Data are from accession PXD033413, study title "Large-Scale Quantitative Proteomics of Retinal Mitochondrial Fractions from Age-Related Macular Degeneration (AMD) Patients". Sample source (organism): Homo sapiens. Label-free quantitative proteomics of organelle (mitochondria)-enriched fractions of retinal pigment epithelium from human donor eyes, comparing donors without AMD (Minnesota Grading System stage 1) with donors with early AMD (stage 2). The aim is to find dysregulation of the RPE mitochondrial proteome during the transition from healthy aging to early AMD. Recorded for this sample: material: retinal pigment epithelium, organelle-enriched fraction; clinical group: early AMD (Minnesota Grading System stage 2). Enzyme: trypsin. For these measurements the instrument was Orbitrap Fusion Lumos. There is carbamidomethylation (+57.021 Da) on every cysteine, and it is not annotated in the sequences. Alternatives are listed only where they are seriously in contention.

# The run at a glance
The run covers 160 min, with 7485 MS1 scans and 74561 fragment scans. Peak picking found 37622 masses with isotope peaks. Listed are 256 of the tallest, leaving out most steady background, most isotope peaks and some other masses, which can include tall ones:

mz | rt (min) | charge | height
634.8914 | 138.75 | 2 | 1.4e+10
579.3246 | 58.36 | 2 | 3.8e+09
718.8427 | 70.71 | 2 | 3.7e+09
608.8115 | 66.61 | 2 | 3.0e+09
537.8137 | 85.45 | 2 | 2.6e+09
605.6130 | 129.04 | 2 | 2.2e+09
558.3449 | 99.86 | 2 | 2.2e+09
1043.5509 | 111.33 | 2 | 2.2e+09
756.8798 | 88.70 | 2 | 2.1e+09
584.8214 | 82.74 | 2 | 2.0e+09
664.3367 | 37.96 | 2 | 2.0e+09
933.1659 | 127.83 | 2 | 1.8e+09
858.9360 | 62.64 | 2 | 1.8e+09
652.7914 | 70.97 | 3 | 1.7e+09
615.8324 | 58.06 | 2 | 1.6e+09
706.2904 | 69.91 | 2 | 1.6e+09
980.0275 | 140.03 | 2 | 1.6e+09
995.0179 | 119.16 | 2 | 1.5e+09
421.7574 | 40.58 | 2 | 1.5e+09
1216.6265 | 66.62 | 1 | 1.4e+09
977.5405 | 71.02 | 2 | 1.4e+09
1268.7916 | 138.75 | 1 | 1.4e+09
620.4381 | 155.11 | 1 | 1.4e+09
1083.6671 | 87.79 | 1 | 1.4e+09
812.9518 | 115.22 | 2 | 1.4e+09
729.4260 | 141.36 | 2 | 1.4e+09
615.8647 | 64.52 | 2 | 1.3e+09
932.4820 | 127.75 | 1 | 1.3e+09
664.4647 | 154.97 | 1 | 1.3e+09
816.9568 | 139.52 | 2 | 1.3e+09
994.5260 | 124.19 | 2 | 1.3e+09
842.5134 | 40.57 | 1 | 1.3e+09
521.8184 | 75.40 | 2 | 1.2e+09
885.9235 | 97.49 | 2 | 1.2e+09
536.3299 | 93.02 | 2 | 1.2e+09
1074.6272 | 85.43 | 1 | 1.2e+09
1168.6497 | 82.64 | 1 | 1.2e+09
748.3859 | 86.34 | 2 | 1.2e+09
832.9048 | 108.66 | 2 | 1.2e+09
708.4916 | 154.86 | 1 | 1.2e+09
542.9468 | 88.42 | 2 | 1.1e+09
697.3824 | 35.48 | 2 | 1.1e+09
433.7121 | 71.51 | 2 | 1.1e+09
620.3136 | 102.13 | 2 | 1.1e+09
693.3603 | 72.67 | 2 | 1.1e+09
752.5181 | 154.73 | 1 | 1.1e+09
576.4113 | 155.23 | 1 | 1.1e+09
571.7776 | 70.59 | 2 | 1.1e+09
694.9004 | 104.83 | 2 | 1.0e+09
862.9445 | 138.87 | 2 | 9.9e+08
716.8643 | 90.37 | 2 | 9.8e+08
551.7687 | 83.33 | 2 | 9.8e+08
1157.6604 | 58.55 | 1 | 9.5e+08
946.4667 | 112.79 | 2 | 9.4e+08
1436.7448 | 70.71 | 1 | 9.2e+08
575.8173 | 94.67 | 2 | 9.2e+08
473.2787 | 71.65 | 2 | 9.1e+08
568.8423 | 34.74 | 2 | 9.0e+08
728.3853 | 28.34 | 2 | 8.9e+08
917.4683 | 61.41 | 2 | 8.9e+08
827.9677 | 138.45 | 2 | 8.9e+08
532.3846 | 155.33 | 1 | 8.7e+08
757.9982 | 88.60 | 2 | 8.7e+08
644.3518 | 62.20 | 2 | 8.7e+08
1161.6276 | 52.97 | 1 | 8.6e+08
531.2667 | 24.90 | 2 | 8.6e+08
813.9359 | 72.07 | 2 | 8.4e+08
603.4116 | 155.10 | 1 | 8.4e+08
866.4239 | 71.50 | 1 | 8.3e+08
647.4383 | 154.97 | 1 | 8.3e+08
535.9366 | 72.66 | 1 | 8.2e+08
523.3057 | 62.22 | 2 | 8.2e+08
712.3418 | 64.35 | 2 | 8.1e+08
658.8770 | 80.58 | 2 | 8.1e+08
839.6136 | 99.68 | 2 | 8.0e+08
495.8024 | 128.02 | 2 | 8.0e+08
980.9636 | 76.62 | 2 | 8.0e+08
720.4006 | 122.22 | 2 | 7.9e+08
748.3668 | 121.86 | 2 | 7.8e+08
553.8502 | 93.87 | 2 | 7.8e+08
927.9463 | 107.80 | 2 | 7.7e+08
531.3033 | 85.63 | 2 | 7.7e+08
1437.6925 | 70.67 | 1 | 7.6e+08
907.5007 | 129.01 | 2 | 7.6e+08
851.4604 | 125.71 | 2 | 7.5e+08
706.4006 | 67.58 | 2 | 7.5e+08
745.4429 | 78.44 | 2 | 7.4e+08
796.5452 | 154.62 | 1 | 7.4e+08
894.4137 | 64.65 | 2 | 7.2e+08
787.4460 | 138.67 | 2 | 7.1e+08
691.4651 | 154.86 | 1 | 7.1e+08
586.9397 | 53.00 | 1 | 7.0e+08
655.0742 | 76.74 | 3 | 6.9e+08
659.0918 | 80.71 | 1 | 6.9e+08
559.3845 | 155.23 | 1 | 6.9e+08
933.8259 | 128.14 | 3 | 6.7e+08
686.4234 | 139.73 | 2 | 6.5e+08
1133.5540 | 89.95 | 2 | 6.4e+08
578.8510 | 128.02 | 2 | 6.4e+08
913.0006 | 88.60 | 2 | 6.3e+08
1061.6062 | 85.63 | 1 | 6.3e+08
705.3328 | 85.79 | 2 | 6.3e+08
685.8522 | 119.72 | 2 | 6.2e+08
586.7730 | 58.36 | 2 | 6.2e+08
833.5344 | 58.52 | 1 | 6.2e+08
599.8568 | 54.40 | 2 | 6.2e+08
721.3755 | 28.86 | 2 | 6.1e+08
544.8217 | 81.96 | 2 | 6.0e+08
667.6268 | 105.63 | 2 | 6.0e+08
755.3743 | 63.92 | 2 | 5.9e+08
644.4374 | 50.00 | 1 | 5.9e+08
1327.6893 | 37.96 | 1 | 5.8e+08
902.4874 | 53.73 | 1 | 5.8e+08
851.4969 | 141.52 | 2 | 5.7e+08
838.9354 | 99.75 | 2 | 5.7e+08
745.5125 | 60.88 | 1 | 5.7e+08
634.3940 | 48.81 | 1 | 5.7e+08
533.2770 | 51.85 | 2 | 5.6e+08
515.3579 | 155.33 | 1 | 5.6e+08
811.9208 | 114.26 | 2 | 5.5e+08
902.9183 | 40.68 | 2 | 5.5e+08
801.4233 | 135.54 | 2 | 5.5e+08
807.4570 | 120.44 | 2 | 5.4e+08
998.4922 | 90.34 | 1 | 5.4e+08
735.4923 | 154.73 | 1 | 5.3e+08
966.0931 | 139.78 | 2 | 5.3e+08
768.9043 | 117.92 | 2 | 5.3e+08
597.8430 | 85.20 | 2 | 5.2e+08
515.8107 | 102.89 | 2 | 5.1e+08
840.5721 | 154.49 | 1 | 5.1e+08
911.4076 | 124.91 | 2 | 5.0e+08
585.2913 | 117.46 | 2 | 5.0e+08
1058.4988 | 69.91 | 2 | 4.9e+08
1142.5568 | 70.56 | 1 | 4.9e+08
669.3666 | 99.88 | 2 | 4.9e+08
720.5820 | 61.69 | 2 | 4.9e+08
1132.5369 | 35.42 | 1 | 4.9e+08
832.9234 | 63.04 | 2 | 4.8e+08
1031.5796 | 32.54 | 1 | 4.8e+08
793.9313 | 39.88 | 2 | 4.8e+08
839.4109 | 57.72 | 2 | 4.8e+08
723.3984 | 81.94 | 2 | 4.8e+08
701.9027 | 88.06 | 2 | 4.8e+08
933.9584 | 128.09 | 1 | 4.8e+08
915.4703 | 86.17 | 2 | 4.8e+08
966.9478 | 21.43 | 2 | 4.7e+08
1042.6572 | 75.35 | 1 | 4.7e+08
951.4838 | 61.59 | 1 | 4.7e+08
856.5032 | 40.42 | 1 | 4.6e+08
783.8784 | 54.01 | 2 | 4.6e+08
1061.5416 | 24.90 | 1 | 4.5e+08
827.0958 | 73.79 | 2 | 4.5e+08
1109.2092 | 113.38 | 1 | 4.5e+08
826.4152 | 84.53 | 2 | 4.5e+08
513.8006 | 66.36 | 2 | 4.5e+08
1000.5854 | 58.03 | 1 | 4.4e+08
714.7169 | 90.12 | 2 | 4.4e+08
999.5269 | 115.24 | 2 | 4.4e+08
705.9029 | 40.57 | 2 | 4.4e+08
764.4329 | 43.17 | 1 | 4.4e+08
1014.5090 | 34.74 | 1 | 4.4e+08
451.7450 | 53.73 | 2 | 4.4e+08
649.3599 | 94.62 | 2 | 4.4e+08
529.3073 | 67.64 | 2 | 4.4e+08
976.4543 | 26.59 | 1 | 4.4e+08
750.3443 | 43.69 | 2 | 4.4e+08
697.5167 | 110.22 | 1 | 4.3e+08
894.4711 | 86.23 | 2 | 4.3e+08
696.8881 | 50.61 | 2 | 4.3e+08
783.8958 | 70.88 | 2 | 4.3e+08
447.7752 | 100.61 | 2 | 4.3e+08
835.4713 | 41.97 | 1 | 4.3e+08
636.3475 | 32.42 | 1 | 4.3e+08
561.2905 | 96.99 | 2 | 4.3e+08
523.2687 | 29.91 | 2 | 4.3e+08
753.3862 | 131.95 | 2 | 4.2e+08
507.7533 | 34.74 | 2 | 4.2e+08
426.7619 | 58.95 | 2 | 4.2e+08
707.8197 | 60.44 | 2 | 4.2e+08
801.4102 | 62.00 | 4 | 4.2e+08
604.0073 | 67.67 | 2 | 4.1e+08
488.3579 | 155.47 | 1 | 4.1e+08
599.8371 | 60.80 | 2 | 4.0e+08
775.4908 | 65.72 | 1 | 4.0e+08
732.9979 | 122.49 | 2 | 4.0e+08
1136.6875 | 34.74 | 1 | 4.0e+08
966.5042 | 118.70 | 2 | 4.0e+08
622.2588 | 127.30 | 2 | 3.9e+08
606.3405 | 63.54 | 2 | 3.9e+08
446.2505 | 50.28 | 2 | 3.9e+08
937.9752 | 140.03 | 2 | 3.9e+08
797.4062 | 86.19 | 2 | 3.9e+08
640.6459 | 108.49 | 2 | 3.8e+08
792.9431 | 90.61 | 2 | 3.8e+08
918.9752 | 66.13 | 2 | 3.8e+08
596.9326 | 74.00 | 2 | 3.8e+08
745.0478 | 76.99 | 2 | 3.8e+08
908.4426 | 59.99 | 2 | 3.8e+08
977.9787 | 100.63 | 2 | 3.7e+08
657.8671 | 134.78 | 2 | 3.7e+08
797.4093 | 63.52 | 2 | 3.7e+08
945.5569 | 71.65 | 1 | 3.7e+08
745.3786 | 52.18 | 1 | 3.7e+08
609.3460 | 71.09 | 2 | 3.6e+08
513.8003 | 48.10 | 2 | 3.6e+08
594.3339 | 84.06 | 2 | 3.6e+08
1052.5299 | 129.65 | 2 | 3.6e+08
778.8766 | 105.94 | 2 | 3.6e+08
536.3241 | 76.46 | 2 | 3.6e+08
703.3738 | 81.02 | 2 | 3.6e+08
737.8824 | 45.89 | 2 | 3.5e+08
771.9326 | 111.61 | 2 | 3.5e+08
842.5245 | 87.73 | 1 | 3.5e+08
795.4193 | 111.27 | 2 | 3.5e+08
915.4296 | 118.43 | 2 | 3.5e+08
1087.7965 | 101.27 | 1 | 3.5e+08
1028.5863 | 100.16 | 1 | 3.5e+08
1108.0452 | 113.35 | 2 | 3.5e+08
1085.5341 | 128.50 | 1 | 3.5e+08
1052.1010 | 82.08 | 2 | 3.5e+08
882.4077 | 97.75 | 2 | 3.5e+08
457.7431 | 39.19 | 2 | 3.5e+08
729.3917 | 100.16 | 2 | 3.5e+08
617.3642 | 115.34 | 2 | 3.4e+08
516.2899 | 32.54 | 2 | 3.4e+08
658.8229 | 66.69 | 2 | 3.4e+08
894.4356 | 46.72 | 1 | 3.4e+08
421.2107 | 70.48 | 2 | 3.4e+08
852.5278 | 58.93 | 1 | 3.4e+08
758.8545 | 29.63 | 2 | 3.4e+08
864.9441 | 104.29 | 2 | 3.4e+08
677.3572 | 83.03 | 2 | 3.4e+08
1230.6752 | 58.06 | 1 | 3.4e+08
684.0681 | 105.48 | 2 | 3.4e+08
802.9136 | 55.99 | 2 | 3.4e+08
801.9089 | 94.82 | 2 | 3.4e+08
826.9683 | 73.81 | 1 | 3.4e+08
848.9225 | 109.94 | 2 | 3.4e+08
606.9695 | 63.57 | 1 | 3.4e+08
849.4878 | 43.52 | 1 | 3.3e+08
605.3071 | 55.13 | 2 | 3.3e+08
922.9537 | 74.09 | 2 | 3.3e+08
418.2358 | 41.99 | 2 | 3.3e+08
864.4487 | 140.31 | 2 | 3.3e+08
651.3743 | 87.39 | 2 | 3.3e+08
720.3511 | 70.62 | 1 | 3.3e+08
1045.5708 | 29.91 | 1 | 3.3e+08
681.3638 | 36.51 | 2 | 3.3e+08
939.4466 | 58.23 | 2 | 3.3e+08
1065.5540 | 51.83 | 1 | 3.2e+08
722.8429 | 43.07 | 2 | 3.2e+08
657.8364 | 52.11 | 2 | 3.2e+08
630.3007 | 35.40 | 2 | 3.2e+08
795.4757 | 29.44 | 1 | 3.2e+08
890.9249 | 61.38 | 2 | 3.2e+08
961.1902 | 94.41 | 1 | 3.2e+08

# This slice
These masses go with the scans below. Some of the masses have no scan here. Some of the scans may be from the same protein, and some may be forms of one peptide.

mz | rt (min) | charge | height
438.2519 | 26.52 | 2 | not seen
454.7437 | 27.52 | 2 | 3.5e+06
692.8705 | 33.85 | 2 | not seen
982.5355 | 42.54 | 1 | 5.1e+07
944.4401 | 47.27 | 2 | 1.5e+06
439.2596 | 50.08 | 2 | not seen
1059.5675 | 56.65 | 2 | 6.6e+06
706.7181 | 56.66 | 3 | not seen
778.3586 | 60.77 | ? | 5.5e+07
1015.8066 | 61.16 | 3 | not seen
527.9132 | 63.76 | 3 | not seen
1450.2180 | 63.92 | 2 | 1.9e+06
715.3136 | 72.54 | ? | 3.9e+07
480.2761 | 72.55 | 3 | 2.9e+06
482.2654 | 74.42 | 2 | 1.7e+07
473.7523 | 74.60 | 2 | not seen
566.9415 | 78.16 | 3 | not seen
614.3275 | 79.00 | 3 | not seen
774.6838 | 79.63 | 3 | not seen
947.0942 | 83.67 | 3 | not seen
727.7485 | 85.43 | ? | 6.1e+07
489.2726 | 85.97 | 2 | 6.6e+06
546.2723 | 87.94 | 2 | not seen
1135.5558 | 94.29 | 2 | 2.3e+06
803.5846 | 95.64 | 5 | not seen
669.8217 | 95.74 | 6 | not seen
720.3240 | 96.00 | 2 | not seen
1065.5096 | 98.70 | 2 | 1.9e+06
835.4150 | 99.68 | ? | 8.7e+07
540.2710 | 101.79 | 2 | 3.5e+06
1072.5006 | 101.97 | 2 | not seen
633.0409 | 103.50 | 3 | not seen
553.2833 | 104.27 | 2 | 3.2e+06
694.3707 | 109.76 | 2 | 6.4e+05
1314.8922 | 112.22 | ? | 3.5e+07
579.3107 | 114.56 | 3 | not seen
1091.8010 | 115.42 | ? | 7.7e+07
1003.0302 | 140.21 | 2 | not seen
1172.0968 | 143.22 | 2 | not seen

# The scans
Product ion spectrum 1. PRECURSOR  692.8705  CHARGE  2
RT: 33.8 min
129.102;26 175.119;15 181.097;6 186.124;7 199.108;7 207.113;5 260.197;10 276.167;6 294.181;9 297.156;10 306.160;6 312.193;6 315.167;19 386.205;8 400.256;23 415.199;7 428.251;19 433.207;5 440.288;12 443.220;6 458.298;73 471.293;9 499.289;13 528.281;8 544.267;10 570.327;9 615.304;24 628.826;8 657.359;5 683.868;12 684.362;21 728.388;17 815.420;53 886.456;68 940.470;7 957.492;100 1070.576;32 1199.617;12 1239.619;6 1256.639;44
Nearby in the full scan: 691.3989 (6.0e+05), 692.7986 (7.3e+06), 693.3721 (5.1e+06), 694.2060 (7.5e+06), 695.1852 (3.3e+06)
Labelled peaks: y1 +R (175.119), y2 +M (306.160), y3 +H (443.220), y4 +T (544.267), y5 +A (615.304), y6 +I (728.388), y7 +S (815.420), y8 +A (886.456), y9 +A (957.492), y10 +I (1070.576), y11 +E (1199.617), y12 +G (1256.639), y12²⁺ (628.826), b2 +KG (186.124), b3 +E (315.167), b4 +I (428.251), b5 +A (499.289), b6 +A (570.327), b7 +S (657.359), y9-NH3 (940.470), y12-NH3 (1239.619), b3-H2O (297.156), a4 (400.256), a5 (471.293), parent-H2O²⁺ (683.868), parent-NH3²⁺ (684.362)
Proposed sequence: KGEIAASIATHMR (confidence 99%)

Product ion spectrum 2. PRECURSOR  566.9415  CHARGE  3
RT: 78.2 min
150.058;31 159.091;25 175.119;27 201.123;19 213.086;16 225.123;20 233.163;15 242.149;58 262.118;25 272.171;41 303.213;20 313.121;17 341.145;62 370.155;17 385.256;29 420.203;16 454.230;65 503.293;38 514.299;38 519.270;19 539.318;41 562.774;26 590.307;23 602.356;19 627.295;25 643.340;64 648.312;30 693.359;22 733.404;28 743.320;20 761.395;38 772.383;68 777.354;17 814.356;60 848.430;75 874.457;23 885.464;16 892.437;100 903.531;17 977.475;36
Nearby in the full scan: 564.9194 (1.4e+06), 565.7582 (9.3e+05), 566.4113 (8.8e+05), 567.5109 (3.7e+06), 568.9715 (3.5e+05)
Labelled peaks: y1 +R (175.119), y2 +P (272.171), y3 +L (385.256), y4 +E (514.299), y5 +E (643.340), y6 +E (772.383), y7 +I (885.464), b3 +MTH (370.155), b6 +PEF (743.320), b7 +A (814.356)
Proposed sequence: MTHPEFAIEEELPR (confidence 99%)

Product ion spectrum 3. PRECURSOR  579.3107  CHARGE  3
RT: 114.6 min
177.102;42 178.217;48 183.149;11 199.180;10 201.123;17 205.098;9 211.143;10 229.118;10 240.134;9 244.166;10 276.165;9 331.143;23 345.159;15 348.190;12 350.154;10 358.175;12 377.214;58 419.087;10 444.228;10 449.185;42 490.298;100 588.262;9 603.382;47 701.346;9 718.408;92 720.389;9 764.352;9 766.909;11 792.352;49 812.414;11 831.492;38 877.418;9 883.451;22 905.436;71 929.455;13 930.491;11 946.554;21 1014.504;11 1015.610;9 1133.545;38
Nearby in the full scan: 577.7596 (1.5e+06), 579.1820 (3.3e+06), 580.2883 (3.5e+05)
Labelled peaks: y2 +SR[+14.0157] (276.165), y3 +T (377.214), y4 +I (490.298), y5 +I (603.382), y6 +D (718.408), y7 +L (831.492), y9 +AI (1015.610), b2 +GF (205.098), b8 (792.352), b9 +I (905.436), b11 +LD (1133.545), b4-H2O (331.143), a2 (177.102), a8 (764.352), internal LD-CO (201.123), internal LD (229.118)
Proposed sequence: GFGSDKEAILDIITSR[+14.0157] (confidence 85%) or another sequence or form (confidence 15%)

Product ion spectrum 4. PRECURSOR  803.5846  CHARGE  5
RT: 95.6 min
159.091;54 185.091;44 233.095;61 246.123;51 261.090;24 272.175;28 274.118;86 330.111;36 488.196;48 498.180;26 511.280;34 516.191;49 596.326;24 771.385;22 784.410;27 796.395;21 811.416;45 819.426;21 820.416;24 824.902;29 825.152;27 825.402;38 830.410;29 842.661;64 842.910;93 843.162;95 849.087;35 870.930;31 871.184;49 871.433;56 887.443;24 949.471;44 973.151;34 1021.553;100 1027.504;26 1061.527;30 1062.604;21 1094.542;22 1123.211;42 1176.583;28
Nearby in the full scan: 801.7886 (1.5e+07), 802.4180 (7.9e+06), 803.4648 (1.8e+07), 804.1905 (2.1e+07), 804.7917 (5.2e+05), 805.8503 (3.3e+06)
Labelled peaks: y6 (596.326), y8 +SQ (811.416), y10 +PI (1021.553), y10²⁺ (511.280), y16²⁺ (819.426), y24³⁺ (849.087), y27³⁺ +STI (949.471), y28³⁺ +A (973.151), y29³⁺ +Y (1027.504), y32³⁺ +ADT (1123.211), b2 +EM (261.090), b3-H2O (330.111), b4-H2O (516.191), a2 (233.095), Imm-W (159.091)
Proposed sequence: EMSWIADTYASTIGHYDINAHACVTGKPISQGGIHGR (confidence 90%)

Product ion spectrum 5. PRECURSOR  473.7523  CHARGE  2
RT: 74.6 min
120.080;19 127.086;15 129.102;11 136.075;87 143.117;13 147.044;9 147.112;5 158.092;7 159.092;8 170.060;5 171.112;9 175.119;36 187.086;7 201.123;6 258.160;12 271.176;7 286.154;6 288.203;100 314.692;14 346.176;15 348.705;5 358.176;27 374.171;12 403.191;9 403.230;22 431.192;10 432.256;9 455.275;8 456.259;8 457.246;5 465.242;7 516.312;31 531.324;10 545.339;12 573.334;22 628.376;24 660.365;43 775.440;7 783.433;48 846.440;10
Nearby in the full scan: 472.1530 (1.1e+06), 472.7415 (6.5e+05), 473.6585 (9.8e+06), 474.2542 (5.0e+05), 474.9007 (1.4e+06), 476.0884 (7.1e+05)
Labelled peaks: y1 +R (175.119), y2 +L (288.203), y3 +D (403.230), y4 +L (516.312), y5 +G (573.334), y7 +N[-17.0265]L (783.433), b3 +YN[-17.0265]L (374.171), b4 +G (431.192), y1-NH3 (158.092), y2-NH3 (271.176), a3 (346.176), parent-NH3²⁺ (465.242), internal LG-CO (143.117), internal LG (171.112), Imm-Y (136.075)
Proposed sequence: YN[-17.0265]LGLDLR (confidence 75%) or another sequence or form (confidence 25%)

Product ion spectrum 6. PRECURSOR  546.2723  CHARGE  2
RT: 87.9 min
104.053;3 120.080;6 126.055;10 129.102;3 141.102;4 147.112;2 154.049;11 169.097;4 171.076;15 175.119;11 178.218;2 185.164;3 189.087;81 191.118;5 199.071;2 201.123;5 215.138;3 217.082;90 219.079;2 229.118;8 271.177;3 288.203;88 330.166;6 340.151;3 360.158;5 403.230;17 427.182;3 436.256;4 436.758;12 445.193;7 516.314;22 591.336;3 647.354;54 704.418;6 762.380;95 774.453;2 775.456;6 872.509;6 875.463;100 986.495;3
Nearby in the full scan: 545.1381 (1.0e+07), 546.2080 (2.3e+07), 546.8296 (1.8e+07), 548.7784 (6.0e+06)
Labelled peaks: y1 +R (175.119), y2 +I (288.203), y3 +D (403.230), y4 +L (516.314), y5 +M (647.354), y6 +D (762.380), y7 +L (875.463), b2 +SE (217.082), b3 +L (330.166), b4 +D (445.193), y2-NH3 (271.177), y8-H2O (986.495), b2-H2O (199.071), b4-H2O (427.182), a2 (189.087), internal LD-CO (201.123), internal LD (229.118), internal LDM (360.158), Imm-M (104.053)
Proposed sequence: SELDMLDIR (confidence 99%)

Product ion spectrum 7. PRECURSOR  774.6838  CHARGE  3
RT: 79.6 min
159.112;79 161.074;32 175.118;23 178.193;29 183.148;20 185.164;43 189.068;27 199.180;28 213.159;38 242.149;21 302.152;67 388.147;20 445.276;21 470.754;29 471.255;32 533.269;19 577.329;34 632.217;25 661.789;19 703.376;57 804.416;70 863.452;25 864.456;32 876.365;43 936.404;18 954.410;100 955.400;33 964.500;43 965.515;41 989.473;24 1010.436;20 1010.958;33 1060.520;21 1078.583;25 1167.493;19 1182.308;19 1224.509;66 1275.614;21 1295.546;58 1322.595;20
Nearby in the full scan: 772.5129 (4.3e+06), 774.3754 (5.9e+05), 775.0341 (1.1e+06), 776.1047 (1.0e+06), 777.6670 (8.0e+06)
Labelled peaks: y1 +R (175.118), y8 (936.404), y10 +CA (1167.493), y11 +G (1224.509), y12 +A (1295.546), y16²⁺ (876.365), y18²⁺ +GV (954.410), y19²⁺ +L (1010.958), b2 +GM (189.068), b3 +L (302.152), a2 (161.074)
Proposed sequence: GMLLGVFDGHAGCACSQAVSER (confidence 90%)

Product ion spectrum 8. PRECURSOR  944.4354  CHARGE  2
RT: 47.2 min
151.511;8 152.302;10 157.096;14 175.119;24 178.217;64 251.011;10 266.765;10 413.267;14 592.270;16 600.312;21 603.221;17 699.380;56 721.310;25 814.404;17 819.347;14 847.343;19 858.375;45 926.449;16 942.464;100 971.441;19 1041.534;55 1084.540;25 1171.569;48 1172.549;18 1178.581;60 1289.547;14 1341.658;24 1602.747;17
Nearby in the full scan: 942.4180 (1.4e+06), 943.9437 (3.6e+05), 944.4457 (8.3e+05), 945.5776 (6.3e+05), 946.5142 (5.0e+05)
Labelled peaks: y1 +R (175.119), y5 (600.312), y6 +V (699.380), y7 +D (814.404), y9 +GA (942.464), y10 +V (1041.534), y11 +H (1178.581), y12 +Y (1341.658), b7 (847.343), a7 (819.347), internal VG (157.096)
Proposed sequence: TCDGLYHVGADVPQAER (confidence 99%)

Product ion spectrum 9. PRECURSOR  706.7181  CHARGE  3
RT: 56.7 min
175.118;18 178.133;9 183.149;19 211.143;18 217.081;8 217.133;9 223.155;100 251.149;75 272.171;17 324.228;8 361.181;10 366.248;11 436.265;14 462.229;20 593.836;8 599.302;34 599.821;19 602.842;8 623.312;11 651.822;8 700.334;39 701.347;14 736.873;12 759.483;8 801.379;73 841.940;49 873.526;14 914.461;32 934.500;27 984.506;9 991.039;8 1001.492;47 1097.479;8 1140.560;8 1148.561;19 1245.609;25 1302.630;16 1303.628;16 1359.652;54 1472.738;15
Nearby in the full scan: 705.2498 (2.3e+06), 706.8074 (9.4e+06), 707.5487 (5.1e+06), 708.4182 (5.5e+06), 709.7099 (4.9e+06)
Labelled peaks: y1 +R (175.118), y3 +GE (361.181), y4 +T (462.229), y6 +TH (700.334), y7 +T (801.379), y8 +L (914.461), y9 +S (1001.492), y10 +F (1148.561), y11 +P (1245.609), y11²⁺ (623.312), y12 +G (1302.630), y12²⁺ (651.822), y13 +G (1359.652), y14 +L (1472.738), y14²⁺ (736.873), y16²⁺ +PL (841.940), y18²⁺ +GK (934.500), y19²⁺ +I (991.039), b2 +HI (251.149), b4 +GK (436.265), b7 +PLL (759.483), b9 +GG (873.526), b12²⁺ +PFS (602.842), b12-H2O²⁺ (593.836), a2 (223.155), internal PL-CO (183.149), internal PL (211.143), internal PLL (324.228), y12+i (1303.628)
Proposed sequence: HIGKPLLGGPFSLTTHTGER (confidence 99%)

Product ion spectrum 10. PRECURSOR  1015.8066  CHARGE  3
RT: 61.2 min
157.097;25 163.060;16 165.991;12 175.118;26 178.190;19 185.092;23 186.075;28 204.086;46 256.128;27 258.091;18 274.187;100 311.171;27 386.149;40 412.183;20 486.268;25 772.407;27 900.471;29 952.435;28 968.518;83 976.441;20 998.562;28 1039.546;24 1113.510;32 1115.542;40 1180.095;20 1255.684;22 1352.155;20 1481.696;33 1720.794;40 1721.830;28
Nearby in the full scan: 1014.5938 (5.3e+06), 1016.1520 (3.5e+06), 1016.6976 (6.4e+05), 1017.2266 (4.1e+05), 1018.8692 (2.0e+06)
Labelled peaks: y1 +R (175.118), y2 +V (274.187), y4 +PD (486.268), y8 (968.518), y9 +A (1039.546), y19²⁺ (1115.542), b2 +SP (185.092), b3 +A (256.128), b5-H2O (412.183), a2 (157.097), internal PC (258.091), internal PCQ (386.149)
Proposed sequence: SPASSPCQPIYECELASQAPEKQPDVR isolated at M+1 (confidence 90%)

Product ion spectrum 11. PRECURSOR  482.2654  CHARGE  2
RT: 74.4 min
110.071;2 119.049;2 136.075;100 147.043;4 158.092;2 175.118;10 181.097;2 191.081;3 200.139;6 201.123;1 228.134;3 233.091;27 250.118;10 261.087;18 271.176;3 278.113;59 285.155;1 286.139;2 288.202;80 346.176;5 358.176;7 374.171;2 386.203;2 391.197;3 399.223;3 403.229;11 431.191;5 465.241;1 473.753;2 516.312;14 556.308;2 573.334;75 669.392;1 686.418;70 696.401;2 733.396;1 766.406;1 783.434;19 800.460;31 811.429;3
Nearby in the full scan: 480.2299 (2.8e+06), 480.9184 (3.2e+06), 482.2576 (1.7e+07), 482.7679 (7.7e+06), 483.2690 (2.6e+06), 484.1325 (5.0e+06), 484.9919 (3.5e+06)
Labelled peaks: y1 +R (175.118), y2 +L (288.202), y3 +D (403.229), y4 +L (516.312), y5 +G (573.334), y6 +L (686.418), y7 +N (800.460), b2 +YN (278.113), b3 +L (391.197), y1-NH3 (158.092), y2-NH3 (271.176), y3-NH3 (386.203), y5-NH3 (556.308), y6-NH3 (669.392), y7-NH3 (783.434), b2-NH3 (261.087), b3-NH3 (374.171), b4-NH3 (431.191), a2 (250.118), parent-NH3²⁺ (473.753), internal NL-CO (200.139), internal NL (228.134), internal NLG (285.155), internal GLD (286.139), internal LGLD (399.223), Imm-Y (136.075)
Proposed sequence: YNLGLDLR (confidence 99%)

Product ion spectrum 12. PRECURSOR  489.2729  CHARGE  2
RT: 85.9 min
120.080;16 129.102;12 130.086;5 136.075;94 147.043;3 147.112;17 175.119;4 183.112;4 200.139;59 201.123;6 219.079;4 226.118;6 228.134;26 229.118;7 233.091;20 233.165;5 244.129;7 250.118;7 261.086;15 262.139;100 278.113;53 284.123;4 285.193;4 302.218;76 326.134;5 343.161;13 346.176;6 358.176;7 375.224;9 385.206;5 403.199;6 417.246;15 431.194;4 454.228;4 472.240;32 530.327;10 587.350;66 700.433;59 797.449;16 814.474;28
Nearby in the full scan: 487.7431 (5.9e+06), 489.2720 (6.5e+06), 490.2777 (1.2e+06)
Against scan 11, this peptide measures about 14.01 Da heavier. Shared peaks include scan 11's b2. Shifted by that mass: that scan's y2 to 302.218, y3 to 417.246, y4 to 530.327, y5 to 587.350, y6 to 700.433.
Labelled peaks: y2 +LR[+14.0157] (302.218), y3 +D (417.246), y4 +L (530.327), y5 +G (587.350), y6 +L (700.433), y7 +N (814.474), b2 +YN (278.113), y2-NH3 (285.193), y7-NH3 (797.449), b2-NH3 (261.086), b4-NH3 (431.194), a2 (250.118), internal NL-CO (200.139), internal LD-CO (201.123), internal NL (228.134), internal LD (229.118), Imm-Y (136.075)
Proposed sequence: YNLGLDLR[+14.0157] (confidence 70%) or another sequence or form (confidence 30%)

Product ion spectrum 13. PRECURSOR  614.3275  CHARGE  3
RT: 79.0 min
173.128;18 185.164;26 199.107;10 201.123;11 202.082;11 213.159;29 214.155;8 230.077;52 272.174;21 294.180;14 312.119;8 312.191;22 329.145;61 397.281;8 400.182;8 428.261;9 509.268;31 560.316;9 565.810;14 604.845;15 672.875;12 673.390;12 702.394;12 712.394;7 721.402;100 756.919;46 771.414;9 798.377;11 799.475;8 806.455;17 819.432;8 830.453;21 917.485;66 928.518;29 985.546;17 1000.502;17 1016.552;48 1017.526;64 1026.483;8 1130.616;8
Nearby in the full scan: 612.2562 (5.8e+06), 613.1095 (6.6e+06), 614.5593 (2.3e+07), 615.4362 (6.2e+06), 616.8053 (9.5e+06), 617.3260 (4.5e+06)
Labelled peaks: no assignments
Proposed sequence: no reliable match

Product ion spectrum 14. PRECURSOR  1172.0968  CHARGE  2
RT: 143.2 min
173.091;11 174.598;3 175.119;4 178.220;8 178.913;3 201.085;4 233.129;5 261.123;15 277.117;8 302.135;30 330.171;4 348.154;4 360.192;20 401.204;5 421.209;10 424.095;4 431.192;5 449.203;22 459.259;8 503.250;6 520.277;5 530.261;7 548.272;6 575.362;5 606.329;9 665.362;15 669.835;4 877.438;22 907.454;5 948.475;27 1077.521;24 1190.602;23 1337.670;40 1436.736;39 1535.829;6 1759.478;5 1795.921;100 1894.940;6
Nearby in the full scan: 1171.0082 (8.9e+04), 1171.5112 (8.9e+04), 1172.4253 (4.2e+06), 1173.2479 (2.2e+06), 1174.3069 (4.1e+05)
Labelled peaks: y1 +R (175.119), y5 (665.362), y7 +PD (877.438), y8 +A (948.475), y9 +E (1077.521), y10 +I (1190.602), y11 +F (1337.670), y12 +V (1436.736), y15 +PYV (1795.921), b2 +TA (173.091), b3 +E (302.135), b4 +F (449.203), b5 +V (548.272), b8 +PYV (907.454), b4-H2O (431.192), b5-H2O (530.261), a4 (421.209), a5 (520.277), internal AE (201.085), internal PY-CO (233.129), internal PY (261.123), internal EF (277.117), internal AEF (348.154), internal VPY (360.192), internal VPYV (459.259), internal PYVVF (606.329)
Proposed sequence: TAEFVPYVVFIEAPDFETLR (confidence 99%)

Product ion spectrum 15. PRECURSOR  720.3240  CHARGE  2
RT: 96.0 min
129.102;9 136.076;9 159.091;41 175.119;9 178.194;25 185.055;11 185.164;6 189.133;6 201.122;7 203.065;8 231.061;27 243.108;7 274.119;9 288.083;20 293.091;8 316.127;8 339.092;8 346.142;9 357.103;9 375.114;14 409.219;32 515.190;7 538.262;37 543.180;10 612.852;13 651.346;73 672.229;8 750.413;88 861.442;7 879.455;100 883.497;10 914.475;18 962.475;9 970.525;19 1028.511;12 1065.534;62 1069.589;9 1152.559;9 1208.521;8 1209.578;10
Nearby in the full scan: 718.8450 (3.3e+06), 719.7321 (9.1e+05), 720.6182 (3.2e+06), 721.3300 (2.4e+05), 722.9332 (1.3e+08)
Labelled peaks: y1 +R[+14.0157] (189.133), y3 +GY (409.219), y4 +E (538.262), y5 +I (651.346), y6 +V (750.413), y7 +E (879.455), y8 +W (1065.534), y9 +S (1152.559), y10 +G (1209.578), b2 +DD (231.061), b3 +G (288.083), b4 +S (375.114), y7-H2O (861.442), b4-H2O (357.103), b5-H2O (543.180), b6-H2O (672.229), a2 (203.065), internal SW (274.119), internal WE (316.127), Imm-Y (136.076), Imm-W (159.091)
Proposed sequence: DDGSWEVIEGYR[+14.0157] (confidence 80%) or another sequence or form (confidence 20%)

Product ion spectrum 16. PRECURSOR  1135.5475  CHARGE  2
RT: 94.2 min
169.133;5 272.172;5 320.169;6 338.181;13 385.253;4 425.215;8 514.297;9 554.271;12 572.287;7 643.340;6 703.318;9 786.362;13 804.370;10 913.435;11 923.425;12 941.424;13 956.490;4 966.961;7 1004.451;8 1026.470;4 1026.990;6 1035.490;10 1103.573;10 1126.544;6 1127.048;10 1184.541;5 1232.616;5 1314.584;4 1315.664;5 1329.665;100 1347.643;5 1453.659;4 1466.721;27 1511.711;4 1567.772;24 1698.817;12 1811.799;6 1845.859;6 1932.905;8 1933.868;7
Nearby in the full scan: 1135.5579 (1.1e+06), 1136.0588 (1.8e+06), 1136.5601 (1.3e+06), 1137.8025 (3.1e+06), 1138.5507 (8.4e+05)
Relative to scan 2, this peptide measures about 571.28 Da heavier. Shared peaks include that scan's y2, y3, y4 and y5. Moved by the same mass: that scan's b3 to 941.424 (b8 here), b6 to 1314.584 (b11 here).
Labelled peaks: y2 +PR (272.172), y3 +L (385.253), y4 +E (514.297), y5 +E (643.340), y8 +AIE (956.490), y9 +F (1103.573), y10 +E (1232.616), y11 +P (1329.665), y12 +H (1466.721), y13 +T (1567.772), y14 +M (1698.817), y15 +F (1845.859), y16 +S (1932.905), y16²⁺ (966.961), y17²⁺ +H (1035.490), b3 +SIH (338.181), b4 +S (425.215), b5 +F (572.287), b6 +M (703.318), b7 +T (804.370), b8 +H (941.424), b11 +PEF (1314.584), y17-H2O²⁺ (1026.470), y17-NH3²⁺ (1026.990), b3-H2O (320.169), b5-H2O (554.271), b7-H2O (786.362), b8-H2O (923.425), a8 (913.435), parent-H2O²⁺ (1126.544), parent-NH3²⁺ (1127.048)
Proposed sequence: SIHSFMTHPEFAIEEELPR (confidence 99%)

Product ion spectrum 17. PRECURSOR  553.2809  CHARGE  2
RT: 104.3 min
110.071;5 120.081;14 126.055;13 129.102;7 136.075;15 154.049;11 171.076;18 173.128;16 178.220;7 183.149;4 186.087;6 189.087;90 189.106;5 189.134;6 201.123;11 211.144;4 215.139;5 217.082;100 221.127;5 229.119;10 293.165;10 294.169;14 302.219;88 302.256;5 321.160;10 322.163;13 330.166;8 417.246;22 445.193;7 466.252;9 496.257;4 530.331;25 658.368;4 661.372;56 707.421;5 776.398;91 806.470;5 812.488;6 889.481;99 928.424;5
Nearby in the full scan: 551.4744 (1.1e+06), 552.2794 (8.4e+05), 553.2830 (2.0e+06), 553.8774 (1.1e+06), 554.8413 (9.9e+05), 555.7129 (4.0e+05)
Against scan 6, this peptide measures about 14.02 Da heavier. Recurring here: scan 6's b2, b3 and b4. Shifted by that mass: scan 6's y1 to 189.134, y2 to 302.219, y3 to 417.246, y4 to 530.331, y5 to 661.372.
Labelled peaks: y1 +R[+14.0157] (189.134), y2 +I (302.219), y3 +D (417.246), y4 +L (530.331), y5 +M (661.372), y6 +D (776.398), y7 +L (889.481), b2 +SE (217.082), b3 +L (330.166), b4 +D (445.193), a2 (189.087), internal LD-CO (201.123), internal LD (229.119)
Proposed sequence: SELDMLDIR[+14.0157] (confidence 90%)

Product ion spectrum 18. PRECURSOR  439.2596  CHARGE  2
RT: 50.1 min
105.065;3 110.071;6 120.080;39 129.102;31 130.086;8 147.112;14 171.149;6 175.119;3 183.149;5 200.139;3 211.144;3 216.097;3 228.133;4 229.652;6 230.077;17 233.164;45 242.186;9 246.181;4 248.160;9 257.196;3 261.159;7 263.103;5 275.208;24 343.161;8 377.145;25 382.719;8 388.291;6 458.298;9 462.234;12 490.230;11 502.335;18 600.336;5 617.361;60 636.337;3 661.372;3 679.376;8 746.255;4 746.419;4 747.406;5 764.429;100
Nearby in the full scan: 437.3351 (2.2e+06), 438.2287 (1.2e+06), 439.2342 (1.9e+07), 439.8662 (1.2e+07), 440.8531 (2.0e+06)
Labelled peaks: y1 +K (147.112), y2 +K (275.208), y3 +I (388.291), b4 (343.161), b5 +F (490.230), y1-H2O (129.102), y1-NH3 (130.086), y2-H2O (257.196), a5 (462.234), Imm-F (120.080)
Proposed sequence: PSGTFIKK (confidence 45%) or VEFKLNK (confidence 10%) or another sequence or form (confidence 45%)

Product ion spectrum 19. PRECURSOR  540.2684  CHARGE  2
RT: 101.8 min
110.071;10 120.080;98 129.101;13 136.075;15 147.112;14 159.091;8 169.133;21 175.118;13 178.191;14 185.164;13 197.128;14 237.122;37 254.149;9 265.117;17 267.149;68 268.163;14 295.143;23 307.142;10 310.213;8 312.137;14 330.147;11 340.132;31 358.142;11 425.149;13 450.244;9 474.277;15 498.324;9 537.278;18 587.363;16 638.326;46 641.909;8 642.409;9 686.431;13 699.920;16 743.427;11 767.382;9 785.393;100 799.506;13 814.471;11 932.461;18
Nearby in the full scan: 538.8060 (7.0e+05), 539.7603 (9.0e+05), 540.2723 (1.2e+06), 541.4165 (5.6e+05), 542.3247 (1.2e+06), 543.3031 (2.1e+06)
Labelled peaks: y1 +R (175.118), y4 +FGA (450.244), y5 +S (537.278), y6 +T (638.326), y7 +F (785.393), y8 +F (932.461), b2 +FF (295.143), y7-H2O (767.382), a2 (267.149), Imm-F (120.080)
Proposed sequence: FFFTSFGAR (confidence 99%)

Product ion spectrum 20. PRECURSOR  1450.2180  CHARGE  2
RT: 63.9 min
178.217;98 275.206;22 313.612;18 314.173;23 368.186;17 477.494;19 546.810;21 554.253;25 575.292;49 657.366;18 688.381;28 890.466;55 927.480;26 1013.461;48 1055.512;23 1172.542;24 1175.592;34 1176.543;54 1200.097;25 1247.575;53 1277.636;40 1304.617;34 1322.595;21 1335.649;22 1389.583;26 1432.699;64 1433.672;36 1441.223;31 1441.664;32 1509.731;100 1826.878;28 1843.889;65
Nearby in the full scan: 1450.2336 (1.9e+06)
Labelled peaks: y2 +KK (275.206), y7 (890.466), y10 +GID (1175.592), y11 +E (1304.617), y12 +Q (1432.699), y16 (1843.889), y23²⁺ (1277.636), b9 (927.480), y16-NH3 (1826.878), b6-H2O (554.253), parent-NH3²⁺ (1441.223), internal ALE (314.173)
Proposed sequence: TQDGVALEIQPLNSQEGIDNEEKDKK isolated at M+1 (confidence 90%)

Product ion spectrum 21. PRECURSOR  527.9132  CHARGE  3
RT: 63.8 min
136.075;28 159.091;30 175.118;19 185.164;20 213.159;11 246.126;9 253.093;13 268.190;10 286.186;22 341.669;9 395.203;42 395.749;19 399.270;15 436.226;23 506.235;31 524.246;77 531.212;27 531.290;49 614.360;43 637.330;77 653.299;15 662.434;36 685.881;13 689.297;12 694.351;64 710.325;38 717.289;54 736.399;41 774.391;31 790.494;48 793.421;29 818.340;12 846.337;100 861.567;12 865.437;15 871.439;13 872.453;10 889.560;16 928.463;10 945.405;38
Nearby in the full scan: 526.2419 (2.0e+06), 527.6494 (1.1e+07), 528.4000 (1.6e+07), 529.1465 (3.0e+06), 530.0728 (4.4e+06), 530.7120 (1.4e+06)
Labelled peaks: y1 +R (175.118), y3 +GY (395.203), y4 +E (524.246), y5 +I (637.330), y6 +V (736.399), y7 +E (865.437), b5 (531.212), b6 +W (717.289), b7 +E (846.337), b8 +V (945.405), y4-H2O (506.235), a6 (689.297), a7 (818.340), internal VI-CO (185.164), internal VI (213.159), Imm-Y (136.075), Imm-W (159.091)
Proposed sequence: RDDGSWEVIEGYR (confidence 99%)

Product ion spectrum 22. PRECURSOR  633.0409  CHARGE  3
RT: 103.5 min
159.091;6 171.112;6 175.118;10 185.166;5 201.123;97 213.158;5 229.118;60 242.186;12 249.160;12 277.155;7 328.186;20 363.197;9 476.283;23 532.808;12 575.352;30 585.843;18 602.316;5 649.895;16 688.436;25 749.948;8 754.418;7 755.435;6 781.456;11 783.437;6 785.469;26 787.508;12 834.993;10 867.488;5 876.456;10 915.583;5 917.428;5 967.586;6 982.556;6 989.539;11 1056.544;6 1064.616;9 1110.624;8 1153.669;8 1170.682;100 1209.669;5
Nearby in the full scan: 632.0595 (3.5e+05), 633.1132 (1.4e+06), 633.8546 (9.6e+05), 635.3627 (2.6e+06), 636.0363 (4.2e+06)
Labelled peaks: y1 +R (175.118), y3 +ST (363.197), y4 +L (476.283), y5 +V (575.352), y6 +I (688.436), y7 +V (787.508), y11 (1170.682), y11²⁺ (585.843), y12²⁺ +K (649.895), y14²⁺ +SL (749.948), y15²⁺ +A (785.469), y16²⁺ +V (834.993), b2 +DL (229.118), b3 +V (328.186), b10 (982.556), b11 +Q (1110.624), b12 +V (1209.669), y11-NH3 (1153.669), a2 (201.123), internal VA (171.112), internal LV-CO (185.166), internal LV (213.158), internal LK (242.186)
Proposed sequence: DLVASLKPGTQVIVLSTR (confidence 99%)

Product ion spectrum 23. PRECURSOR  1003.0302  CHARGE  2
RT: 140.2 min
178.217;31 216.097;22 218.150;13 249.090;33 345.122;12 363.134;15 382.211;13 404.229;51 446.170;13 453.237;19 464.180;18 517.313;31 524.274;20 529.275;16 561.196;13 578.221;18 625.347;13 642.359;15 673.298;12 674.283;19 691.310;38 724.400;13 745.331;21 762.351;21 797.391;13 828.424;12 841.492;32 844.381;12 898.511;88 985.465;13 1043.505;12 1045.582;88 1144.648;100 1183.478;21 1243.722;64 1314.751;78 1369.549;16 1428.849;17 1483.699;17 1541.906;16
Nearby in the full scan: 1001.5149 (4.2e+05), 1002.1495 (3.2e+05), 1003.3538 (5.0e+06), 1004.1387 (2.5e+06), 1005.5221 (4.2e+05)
Labelled peaks: y2 +AK (218.150), y3 +W (404.229), y4 +L (517.313), y7 +PNL (841.492), y8 +G (898.511), y9 +F (1045.582), y10 +V (1144.648), y11 +V (1243.722), y12 +A (1314.751), b2 +M[+15.9949]T (249.090), b3 +N (363.134), b4 +T (464.180), b5 +N (578.221), b6 +L (691.310), b7 +A (762.351), b3-H2O (345.122), b4-H2O (446.170), b5-NH3 (561.196), b6-H2O (673.298), b6-NH3 (674.283), b8-NH3 (844.381), internal TN (216.097), internal GPNL (382.211)
Proposed sequence: M[+15.9949]TNTNLAVVFGPNLLWAK (confidence 99%)

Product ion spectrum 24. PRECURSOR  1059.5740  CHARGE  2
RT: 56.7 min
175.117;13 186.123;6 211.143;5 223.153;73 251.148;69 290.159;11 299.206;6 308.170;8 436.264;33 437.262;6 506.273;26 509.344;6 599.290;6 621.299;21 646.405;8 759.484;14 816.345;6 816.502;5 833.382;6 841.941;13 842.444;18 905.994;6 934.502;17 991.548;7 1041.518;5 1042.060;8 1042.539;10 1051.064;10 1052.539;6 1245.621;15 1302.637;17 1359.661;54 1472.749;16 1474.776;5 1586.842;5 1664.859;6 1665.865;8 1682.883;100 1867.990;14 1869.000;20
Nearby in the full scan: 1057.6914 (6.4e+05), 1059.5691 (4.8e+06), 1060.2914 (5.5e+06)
Same neutral mass as scan 9, in a different charge state and at about the same time. The peaks in common include scan 9's b7, y1, y11, y12, y13, y14, y16²⁺ and y18²⁺.
Labelled peaks: y1 +R (175.117), y5 (599.290), y11 (1245.621), y12 +G (1302.637), y13 +G (1359.661), y14 +L (1472.749), y16 +PL (1682.883), y16²⁺ (841.941), y17²⁺ +K (905.994), y18 +G (1867.990), y18²⁺ (934.502), b2 +HI (251.148), b3 +G (308.170), b4 +K (436.264), b6 +PL (646.405), b7 +L (759.484), b8 +G (816.502), y16-H2O (1664.859), y16-NH3 (1665.865), b3-H2O (290.159), a2 (223.153), parent-NH3²⁺ (1051.064), internal GK (186.123), internal PL (211.143), internal IGK (299.206), y16²⁺+i (842.444), y18+i (1869.000)
Proposed sequence: HIGKPLLGGPFSLTTHTGER (confidence 90%)

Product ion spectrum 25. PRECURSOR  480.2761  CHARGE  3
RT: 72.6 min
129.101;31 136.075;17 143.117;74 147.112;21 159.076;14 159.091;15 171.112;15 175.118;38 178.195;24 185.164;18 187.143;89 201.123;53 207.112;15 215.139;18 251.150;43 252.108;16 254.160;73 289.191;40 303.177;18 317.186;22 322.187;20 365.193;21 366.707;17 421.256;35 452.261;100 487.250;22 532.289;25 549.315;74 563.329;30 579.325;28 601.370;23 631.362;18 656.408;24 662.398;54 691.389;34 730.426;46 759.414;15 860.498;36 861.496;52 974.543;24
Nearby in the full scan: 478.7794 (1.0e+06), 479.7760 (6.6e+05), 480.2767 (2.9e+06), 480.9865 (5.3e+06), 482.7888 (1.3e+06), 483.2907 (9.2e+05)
Labelled peaks: y1 +R (175.118), y2 +F (322.187), y3 +V (421.256), y4 +Q (549.315), y5 +L (662.398), y7 +PT (860.498), y8 +N (974.543), b2 +TL (215.139), b5 +LHN (579.325), y4-NH3 (532.289), b7-H2O (759.414), a2 (187.143), internal LHN (365.193)
Proposed sequence: TLLHNPTLQVFR (confidence 99%)

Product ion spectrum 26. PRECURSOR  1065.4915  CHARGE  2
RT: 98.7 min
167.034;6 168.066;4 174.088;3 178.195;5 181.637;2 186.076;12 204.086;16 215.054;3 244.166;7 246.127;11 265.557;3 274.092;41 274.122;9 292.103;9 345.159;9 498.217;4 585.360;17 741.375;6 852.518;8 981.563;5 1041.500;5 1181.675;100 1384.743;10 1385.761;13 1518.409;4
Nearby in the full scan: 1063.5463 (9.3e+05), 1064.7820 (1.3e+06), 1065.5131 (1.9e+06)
Labelled peaks: y2 +PK (244.166), y7 (741.375), y9 +WN (1041.500), b2 +CI (274.122), b3 +A (345.159), a2 (246.127)
Proposed sequence: CIAVGESDGSIWNPDGIDPK (confidence 90%)

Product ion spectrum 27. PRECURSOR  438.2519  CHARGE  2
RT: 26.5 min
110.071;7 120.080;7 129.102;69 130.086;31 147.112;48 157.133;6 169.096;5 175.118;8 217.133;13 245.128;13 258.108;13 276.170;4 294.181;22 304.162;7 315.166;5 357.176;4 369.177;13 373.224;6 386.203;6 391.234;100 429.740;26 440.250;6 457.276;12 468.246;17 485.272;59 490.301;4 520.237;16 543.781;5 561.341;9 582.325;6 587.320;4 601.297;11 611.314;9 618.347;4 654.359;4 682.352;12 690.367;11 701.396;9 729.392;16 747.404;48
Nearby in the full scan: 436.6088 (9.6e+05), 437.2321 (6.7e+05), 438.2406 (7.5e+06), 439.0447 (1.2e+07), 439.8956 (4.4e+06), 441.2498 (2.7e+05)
Labelled peaks: y1 +K (147.112), y2 +F (294.181), y3 +P (391.234), y4 +V (490.301), y5 +A (561.341), y7 +GE (747.404), b3 +KGE (315.166), b4 +A (386.203), b5 +V (485.272), b6 +P (582.325), b7 +F (729.392), y1-H2O (129.102), y1-NH3 (130.086), y2-H2O (276.170), y3-H2O (373.224), b2-NH3 (169.096), b4-NH3 (369.177), b5-NH3 (468.246), a5 (457.276), a7 (701.396), parent-NH3²⁺ (429.740), internal PF-CO (217.133), internal PF (245.128), internal GEA (258.108), internal GEAV (357.176), Imm-F (120.080)
Proposed sequence: KGEAVPFK (confidence 99%)

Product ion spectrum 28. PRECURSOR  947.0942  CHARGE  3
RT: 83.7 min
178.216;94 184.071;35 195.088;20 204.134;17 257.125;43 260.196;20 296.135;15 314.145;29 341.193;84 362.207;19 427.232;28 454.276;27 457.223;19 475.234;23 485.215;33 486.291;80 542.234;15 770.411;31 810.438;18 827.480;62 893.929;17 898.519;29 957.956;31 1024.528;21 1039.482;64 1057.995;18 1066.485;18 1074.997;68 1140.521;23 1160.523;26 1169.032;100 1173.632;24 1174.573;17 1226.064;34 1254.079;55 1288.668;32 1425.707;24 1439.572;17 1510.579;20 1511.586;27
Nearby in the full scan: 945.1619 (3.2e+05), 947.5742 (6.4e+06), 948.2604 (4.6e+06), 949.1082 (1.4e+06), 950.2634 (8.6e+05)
Labelled peaks: y2 +GK (204.134), y3 +H (341.193), y4 +L (454.276), y7 +PYL (827.480), y8 +A (898.519), y10 +FQ (1173.632), y11 +D (1288.668), y12 +H (1425.707), y16²⁺ (957.956), y17²⁺ +Y (1039.482), y18²⁺ +A (1074.997), y19²⁺ +M (1140.521), y20²⁺ +G (1169.032), y22²⁺ +GL (1254.079), y18-NH3²⁺ (1066.485), y20-NH3²⁺ (1160.523), b3-H2O (184.071), b6-H2O (485.215), b7-H2O (542.234), internal HG (195.088)
Proposed sequence: GSGMGLGMAYSNCQHDFQAPYLLHGK (confidence 99%)

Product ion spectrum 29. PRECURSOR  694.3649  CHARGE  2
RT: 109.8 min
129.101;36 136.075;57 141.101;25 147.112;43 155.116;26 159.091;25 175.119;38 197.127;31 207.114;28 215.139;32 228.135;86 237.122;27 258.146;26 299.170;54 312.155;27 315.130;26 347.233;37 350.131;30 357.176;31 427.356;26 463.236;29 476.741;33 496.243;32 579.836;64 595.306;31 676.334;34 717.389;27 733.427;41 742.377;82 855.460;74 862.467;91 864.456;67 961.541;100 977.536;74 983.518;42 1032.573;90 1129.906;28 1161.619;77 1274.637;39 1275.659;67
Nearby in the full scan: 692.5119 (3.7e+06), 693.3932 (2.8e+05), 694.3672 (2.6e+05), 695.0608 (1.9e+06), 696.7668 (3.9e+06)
Labelled peaks: y1 +K (147.112), y4 +EGY (496.243), y5 +V (595.306), y6 +F (742.377), y7 +L (855.460), y8 +Q (983.518), y11 +GSF (1274.637), b3 +IGS (258.146), y1-H2O (129.101), internal EGY (350.131), Imm-Y (136.075)
Proposed sequence: IGSFQLFVEGYK (confidence 99%)
Probable co-eluting peptide: INEAVECLLSLK, 2+, precursor 694.87. Ions: b2 (228.135), b3 (357.176), y6 (733.427), y7 (862.467), y8 (961.541), y9 (1032.573), y10 (1161.619), y11 (1275.659)

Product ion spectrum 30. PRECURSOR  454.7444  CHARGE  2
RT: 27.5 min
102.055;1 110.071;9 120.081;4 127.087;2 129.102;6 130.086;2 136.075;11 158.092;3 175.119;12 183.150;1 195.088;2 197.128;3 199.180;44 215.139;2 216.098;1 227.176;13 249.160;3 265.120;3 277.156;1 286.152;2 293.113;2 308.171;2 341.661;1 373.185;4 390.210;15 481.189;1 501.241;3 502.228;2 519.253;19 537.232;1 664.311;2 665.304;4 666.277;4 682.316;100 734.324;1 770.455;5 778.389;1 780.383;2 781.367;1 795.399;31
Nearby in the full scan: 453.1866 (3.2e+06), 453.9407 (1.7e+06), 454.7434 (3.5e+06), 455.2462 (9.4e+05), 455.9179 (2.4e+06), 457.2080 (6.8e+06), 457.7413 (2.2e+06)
Labelled peaks: y1 +R (175.119), y3 +SQ (390.210), y4 +E (519.253), y5 +Y (682.316), y5²⁺ (341.661), y6 +L (795.399), b2 +IL (227.176), y1-NH3 (158.092), y2-NH3 (286.152), y3-NH3 (373.185), y4-H2O (501.241), y4-NH3 (502.228), y5-H2O (664.311), a2 (199.180), internal SQ (216.098), internal LY-CO (249.160), internal YE-CO (265.120), internal LY (277.156), internal YE (293.113), Imm-E (102.055), Imm-Y (136.075)
Proposed sequence: ILYESQR (confidence 99%)

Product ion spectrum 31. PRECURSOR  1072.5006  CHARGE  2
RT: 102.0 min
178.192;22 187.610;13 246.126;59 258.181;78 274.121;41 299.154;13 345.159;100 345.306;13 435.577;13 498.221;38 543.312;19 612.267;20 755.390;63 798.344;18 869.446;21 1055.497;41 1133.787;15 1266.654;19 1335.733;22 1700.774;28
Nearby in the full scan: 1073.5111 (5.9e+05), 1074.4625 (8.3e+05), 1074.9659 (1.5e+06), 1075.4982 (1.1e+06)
Labelled peaks: no assignments
Proposed sequence: unassigned

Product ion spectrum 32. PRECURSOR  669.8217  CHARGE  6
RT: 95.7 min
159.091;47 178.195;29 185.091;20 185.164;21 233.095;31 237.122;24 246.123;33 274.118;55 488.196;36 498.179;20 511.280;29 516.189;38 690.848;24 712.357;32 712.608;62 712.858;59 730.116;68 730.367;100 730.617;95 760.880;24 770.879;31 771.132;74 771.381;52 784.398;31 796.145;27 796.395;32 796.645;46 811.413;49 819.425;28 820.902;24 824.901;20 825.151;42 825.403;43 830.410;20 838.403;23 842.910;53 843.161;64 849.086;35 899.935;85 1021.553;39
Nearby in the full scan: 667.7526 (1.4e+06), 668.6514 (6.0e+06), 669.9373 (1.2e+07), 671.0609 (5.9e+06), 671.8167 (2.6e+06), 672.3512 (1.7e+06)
The same neutral mass as scan 4, in a different charge state and at about the same time. Recurring here: scan 4's y8, y10, y10²⁺, y16²⁺ and y24³⁺.
Labelled peaks: y8 (811.413), y10 +PI (1021.553), y10²⁺ (511.280), y16²⁺ (819.425), y22³⁺ (784.398), y24³⁺ +GH (849.086), b4-H2O (516.189), a2 (233.095), Imm-W (159.091)
Proposed sequence: EMSWIADTYASTIGHYDINAHACVTGKPISQGGIHGR (confidence 60%) or another sequence or form (confidence 40%)

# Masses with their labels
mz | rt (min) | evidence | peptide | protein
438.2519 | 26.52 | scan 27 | KGEAVPFK | ATP2B4
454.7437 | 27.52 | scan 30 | ILYESQR | BCKDHA
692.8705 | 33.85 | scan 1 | KGEIAASIATHMR | SCO1
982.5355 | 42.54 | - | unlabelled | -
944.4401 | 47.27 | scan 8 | TCDGLYHVGADVPQAER | PRSS33
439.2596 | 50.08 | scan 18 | PSGTFIKK (only a guess) | -
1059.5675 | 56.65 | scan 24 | HIGKPLLGGPFSLTTHTGER | SCO1
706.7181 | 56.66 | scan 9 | HIGKPLLGGPFSLTTHTGER | SCO1
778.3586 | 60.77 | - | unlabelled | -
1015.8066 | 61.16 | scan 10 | SPASSPCQPIYECELASQAPEKQPDVR isolated at M+1 | FYB2
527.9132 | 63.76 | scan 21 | RDDGSWEVIEGYR | GLUD1 (or a close relative)
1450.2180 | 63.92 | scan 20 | TQDGVALEIQPLNSQEGIDNEEKDKK isolated at M+1 | ATP2B4
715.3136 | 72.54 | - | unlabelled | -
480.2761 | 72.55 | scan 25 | TLLHNPTLQVFR | STRA6
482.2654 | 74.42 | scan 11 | YNLGLDLR | GLUD1 (or a close relative)
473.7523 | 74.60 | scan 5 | YN[-17.0265]LGLDLR (uncertain) | GLUD1 (or a close relative), if the peptide is right
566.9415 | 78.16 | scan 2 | MTHPEFAIEEELPR | ATP2B4
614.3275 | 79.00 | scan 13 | unlabelled | -
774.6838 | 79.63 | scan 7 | GMLLGVFDGHAGCACSQAVSER | PDP1
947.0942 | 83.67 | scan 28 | GSGMGLGMAYSNCQHDFQAPYLLHGK | MICOS10
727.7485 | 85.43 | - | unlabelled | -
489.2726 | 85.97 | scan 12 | YNLGLDLR[+14.0157] (uncertain) | GLUD1 (or a close relative), if the peptide is right
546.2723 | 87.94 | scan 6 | SELDMLDIR | ANXA6
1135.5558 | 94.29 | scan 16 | SIHSFMTHPEFAIEEELPR | ATP2B4
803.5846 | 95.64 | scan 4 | EMSWIADTYASTIGHYDINAHACVTGKPISQGGIHGR | GLUD1 (or a close relative)
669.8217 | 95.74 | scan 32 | EMSWIADTYASTIGHYDINAHACVTGKPISQGGIHGR (uncertain) | GLUD1 (or a close relative), if the peptide is right
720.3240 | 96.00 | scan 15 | DDGSWEVIEGYR[+14.0157] (uncertain) | GLUD1 (or a close relative), if the peptide is right
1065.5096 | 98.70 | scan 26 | CIAVGESDGSIWNPDGIDPK | GLUD1 (or a close relative)
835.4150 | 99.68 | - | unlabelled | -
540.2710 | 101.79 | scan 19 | FFFTSFGAR | GRAMD1C
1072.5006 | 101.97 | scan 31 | unlabelled | -
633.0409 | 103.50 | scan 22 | DLVASLKPGTQVIVLSTR | SCFD2
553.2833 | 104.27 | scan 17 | SELDMLDIR[+14.0157] | ANXA6
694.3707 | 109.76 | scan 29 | IGSFQLFVEGYK | PI4K2B
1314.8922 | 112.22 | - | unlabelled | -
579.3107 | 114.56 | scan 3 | GFGSDKEAILDIITSR[+14.0157] | ANXA6
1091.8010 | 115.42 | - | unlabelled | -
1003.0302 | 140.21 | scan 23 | M[+15.9949]TNTNLAVVFGPNLLWAK | ARHGAP1
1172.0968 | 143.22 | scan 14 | TAEFVPYVVFIEAPDFETLR | MPP2

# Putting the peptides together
- Scans 1, 9 and 24: 2 peptides of Protein SCO1 homolog, mitochondrial (SCO1, O75880). These scans cover residues 130-149 and 283-295 of its 301 residues.
- Scans 2, 16, 20 and 27: 4 peptides of Plasma membrane calcium-transporting ATPase 4 (ATP2B4, P23634). These scans cover residues 315-340, 608-615 and 1162-1180 of its 1241 residues.
- Scans 3, 6 and 17: 2 peptides of Annexin A6 (ANXA6, P08133). These scans cover residues 35-50 and 282-290 of its 673 residues.
- Scans 4, 11, 21 and 26: 4 peptides of Glutamate dehydrogenase 1, mitochondrial (GLUD1, P00367). These scans cover residues 124-136, 232-268, 327-346 and 528-535 of its 558 residues. Each could also come from a close relative. Scans 5, 12, 15 and 32 may belong here too.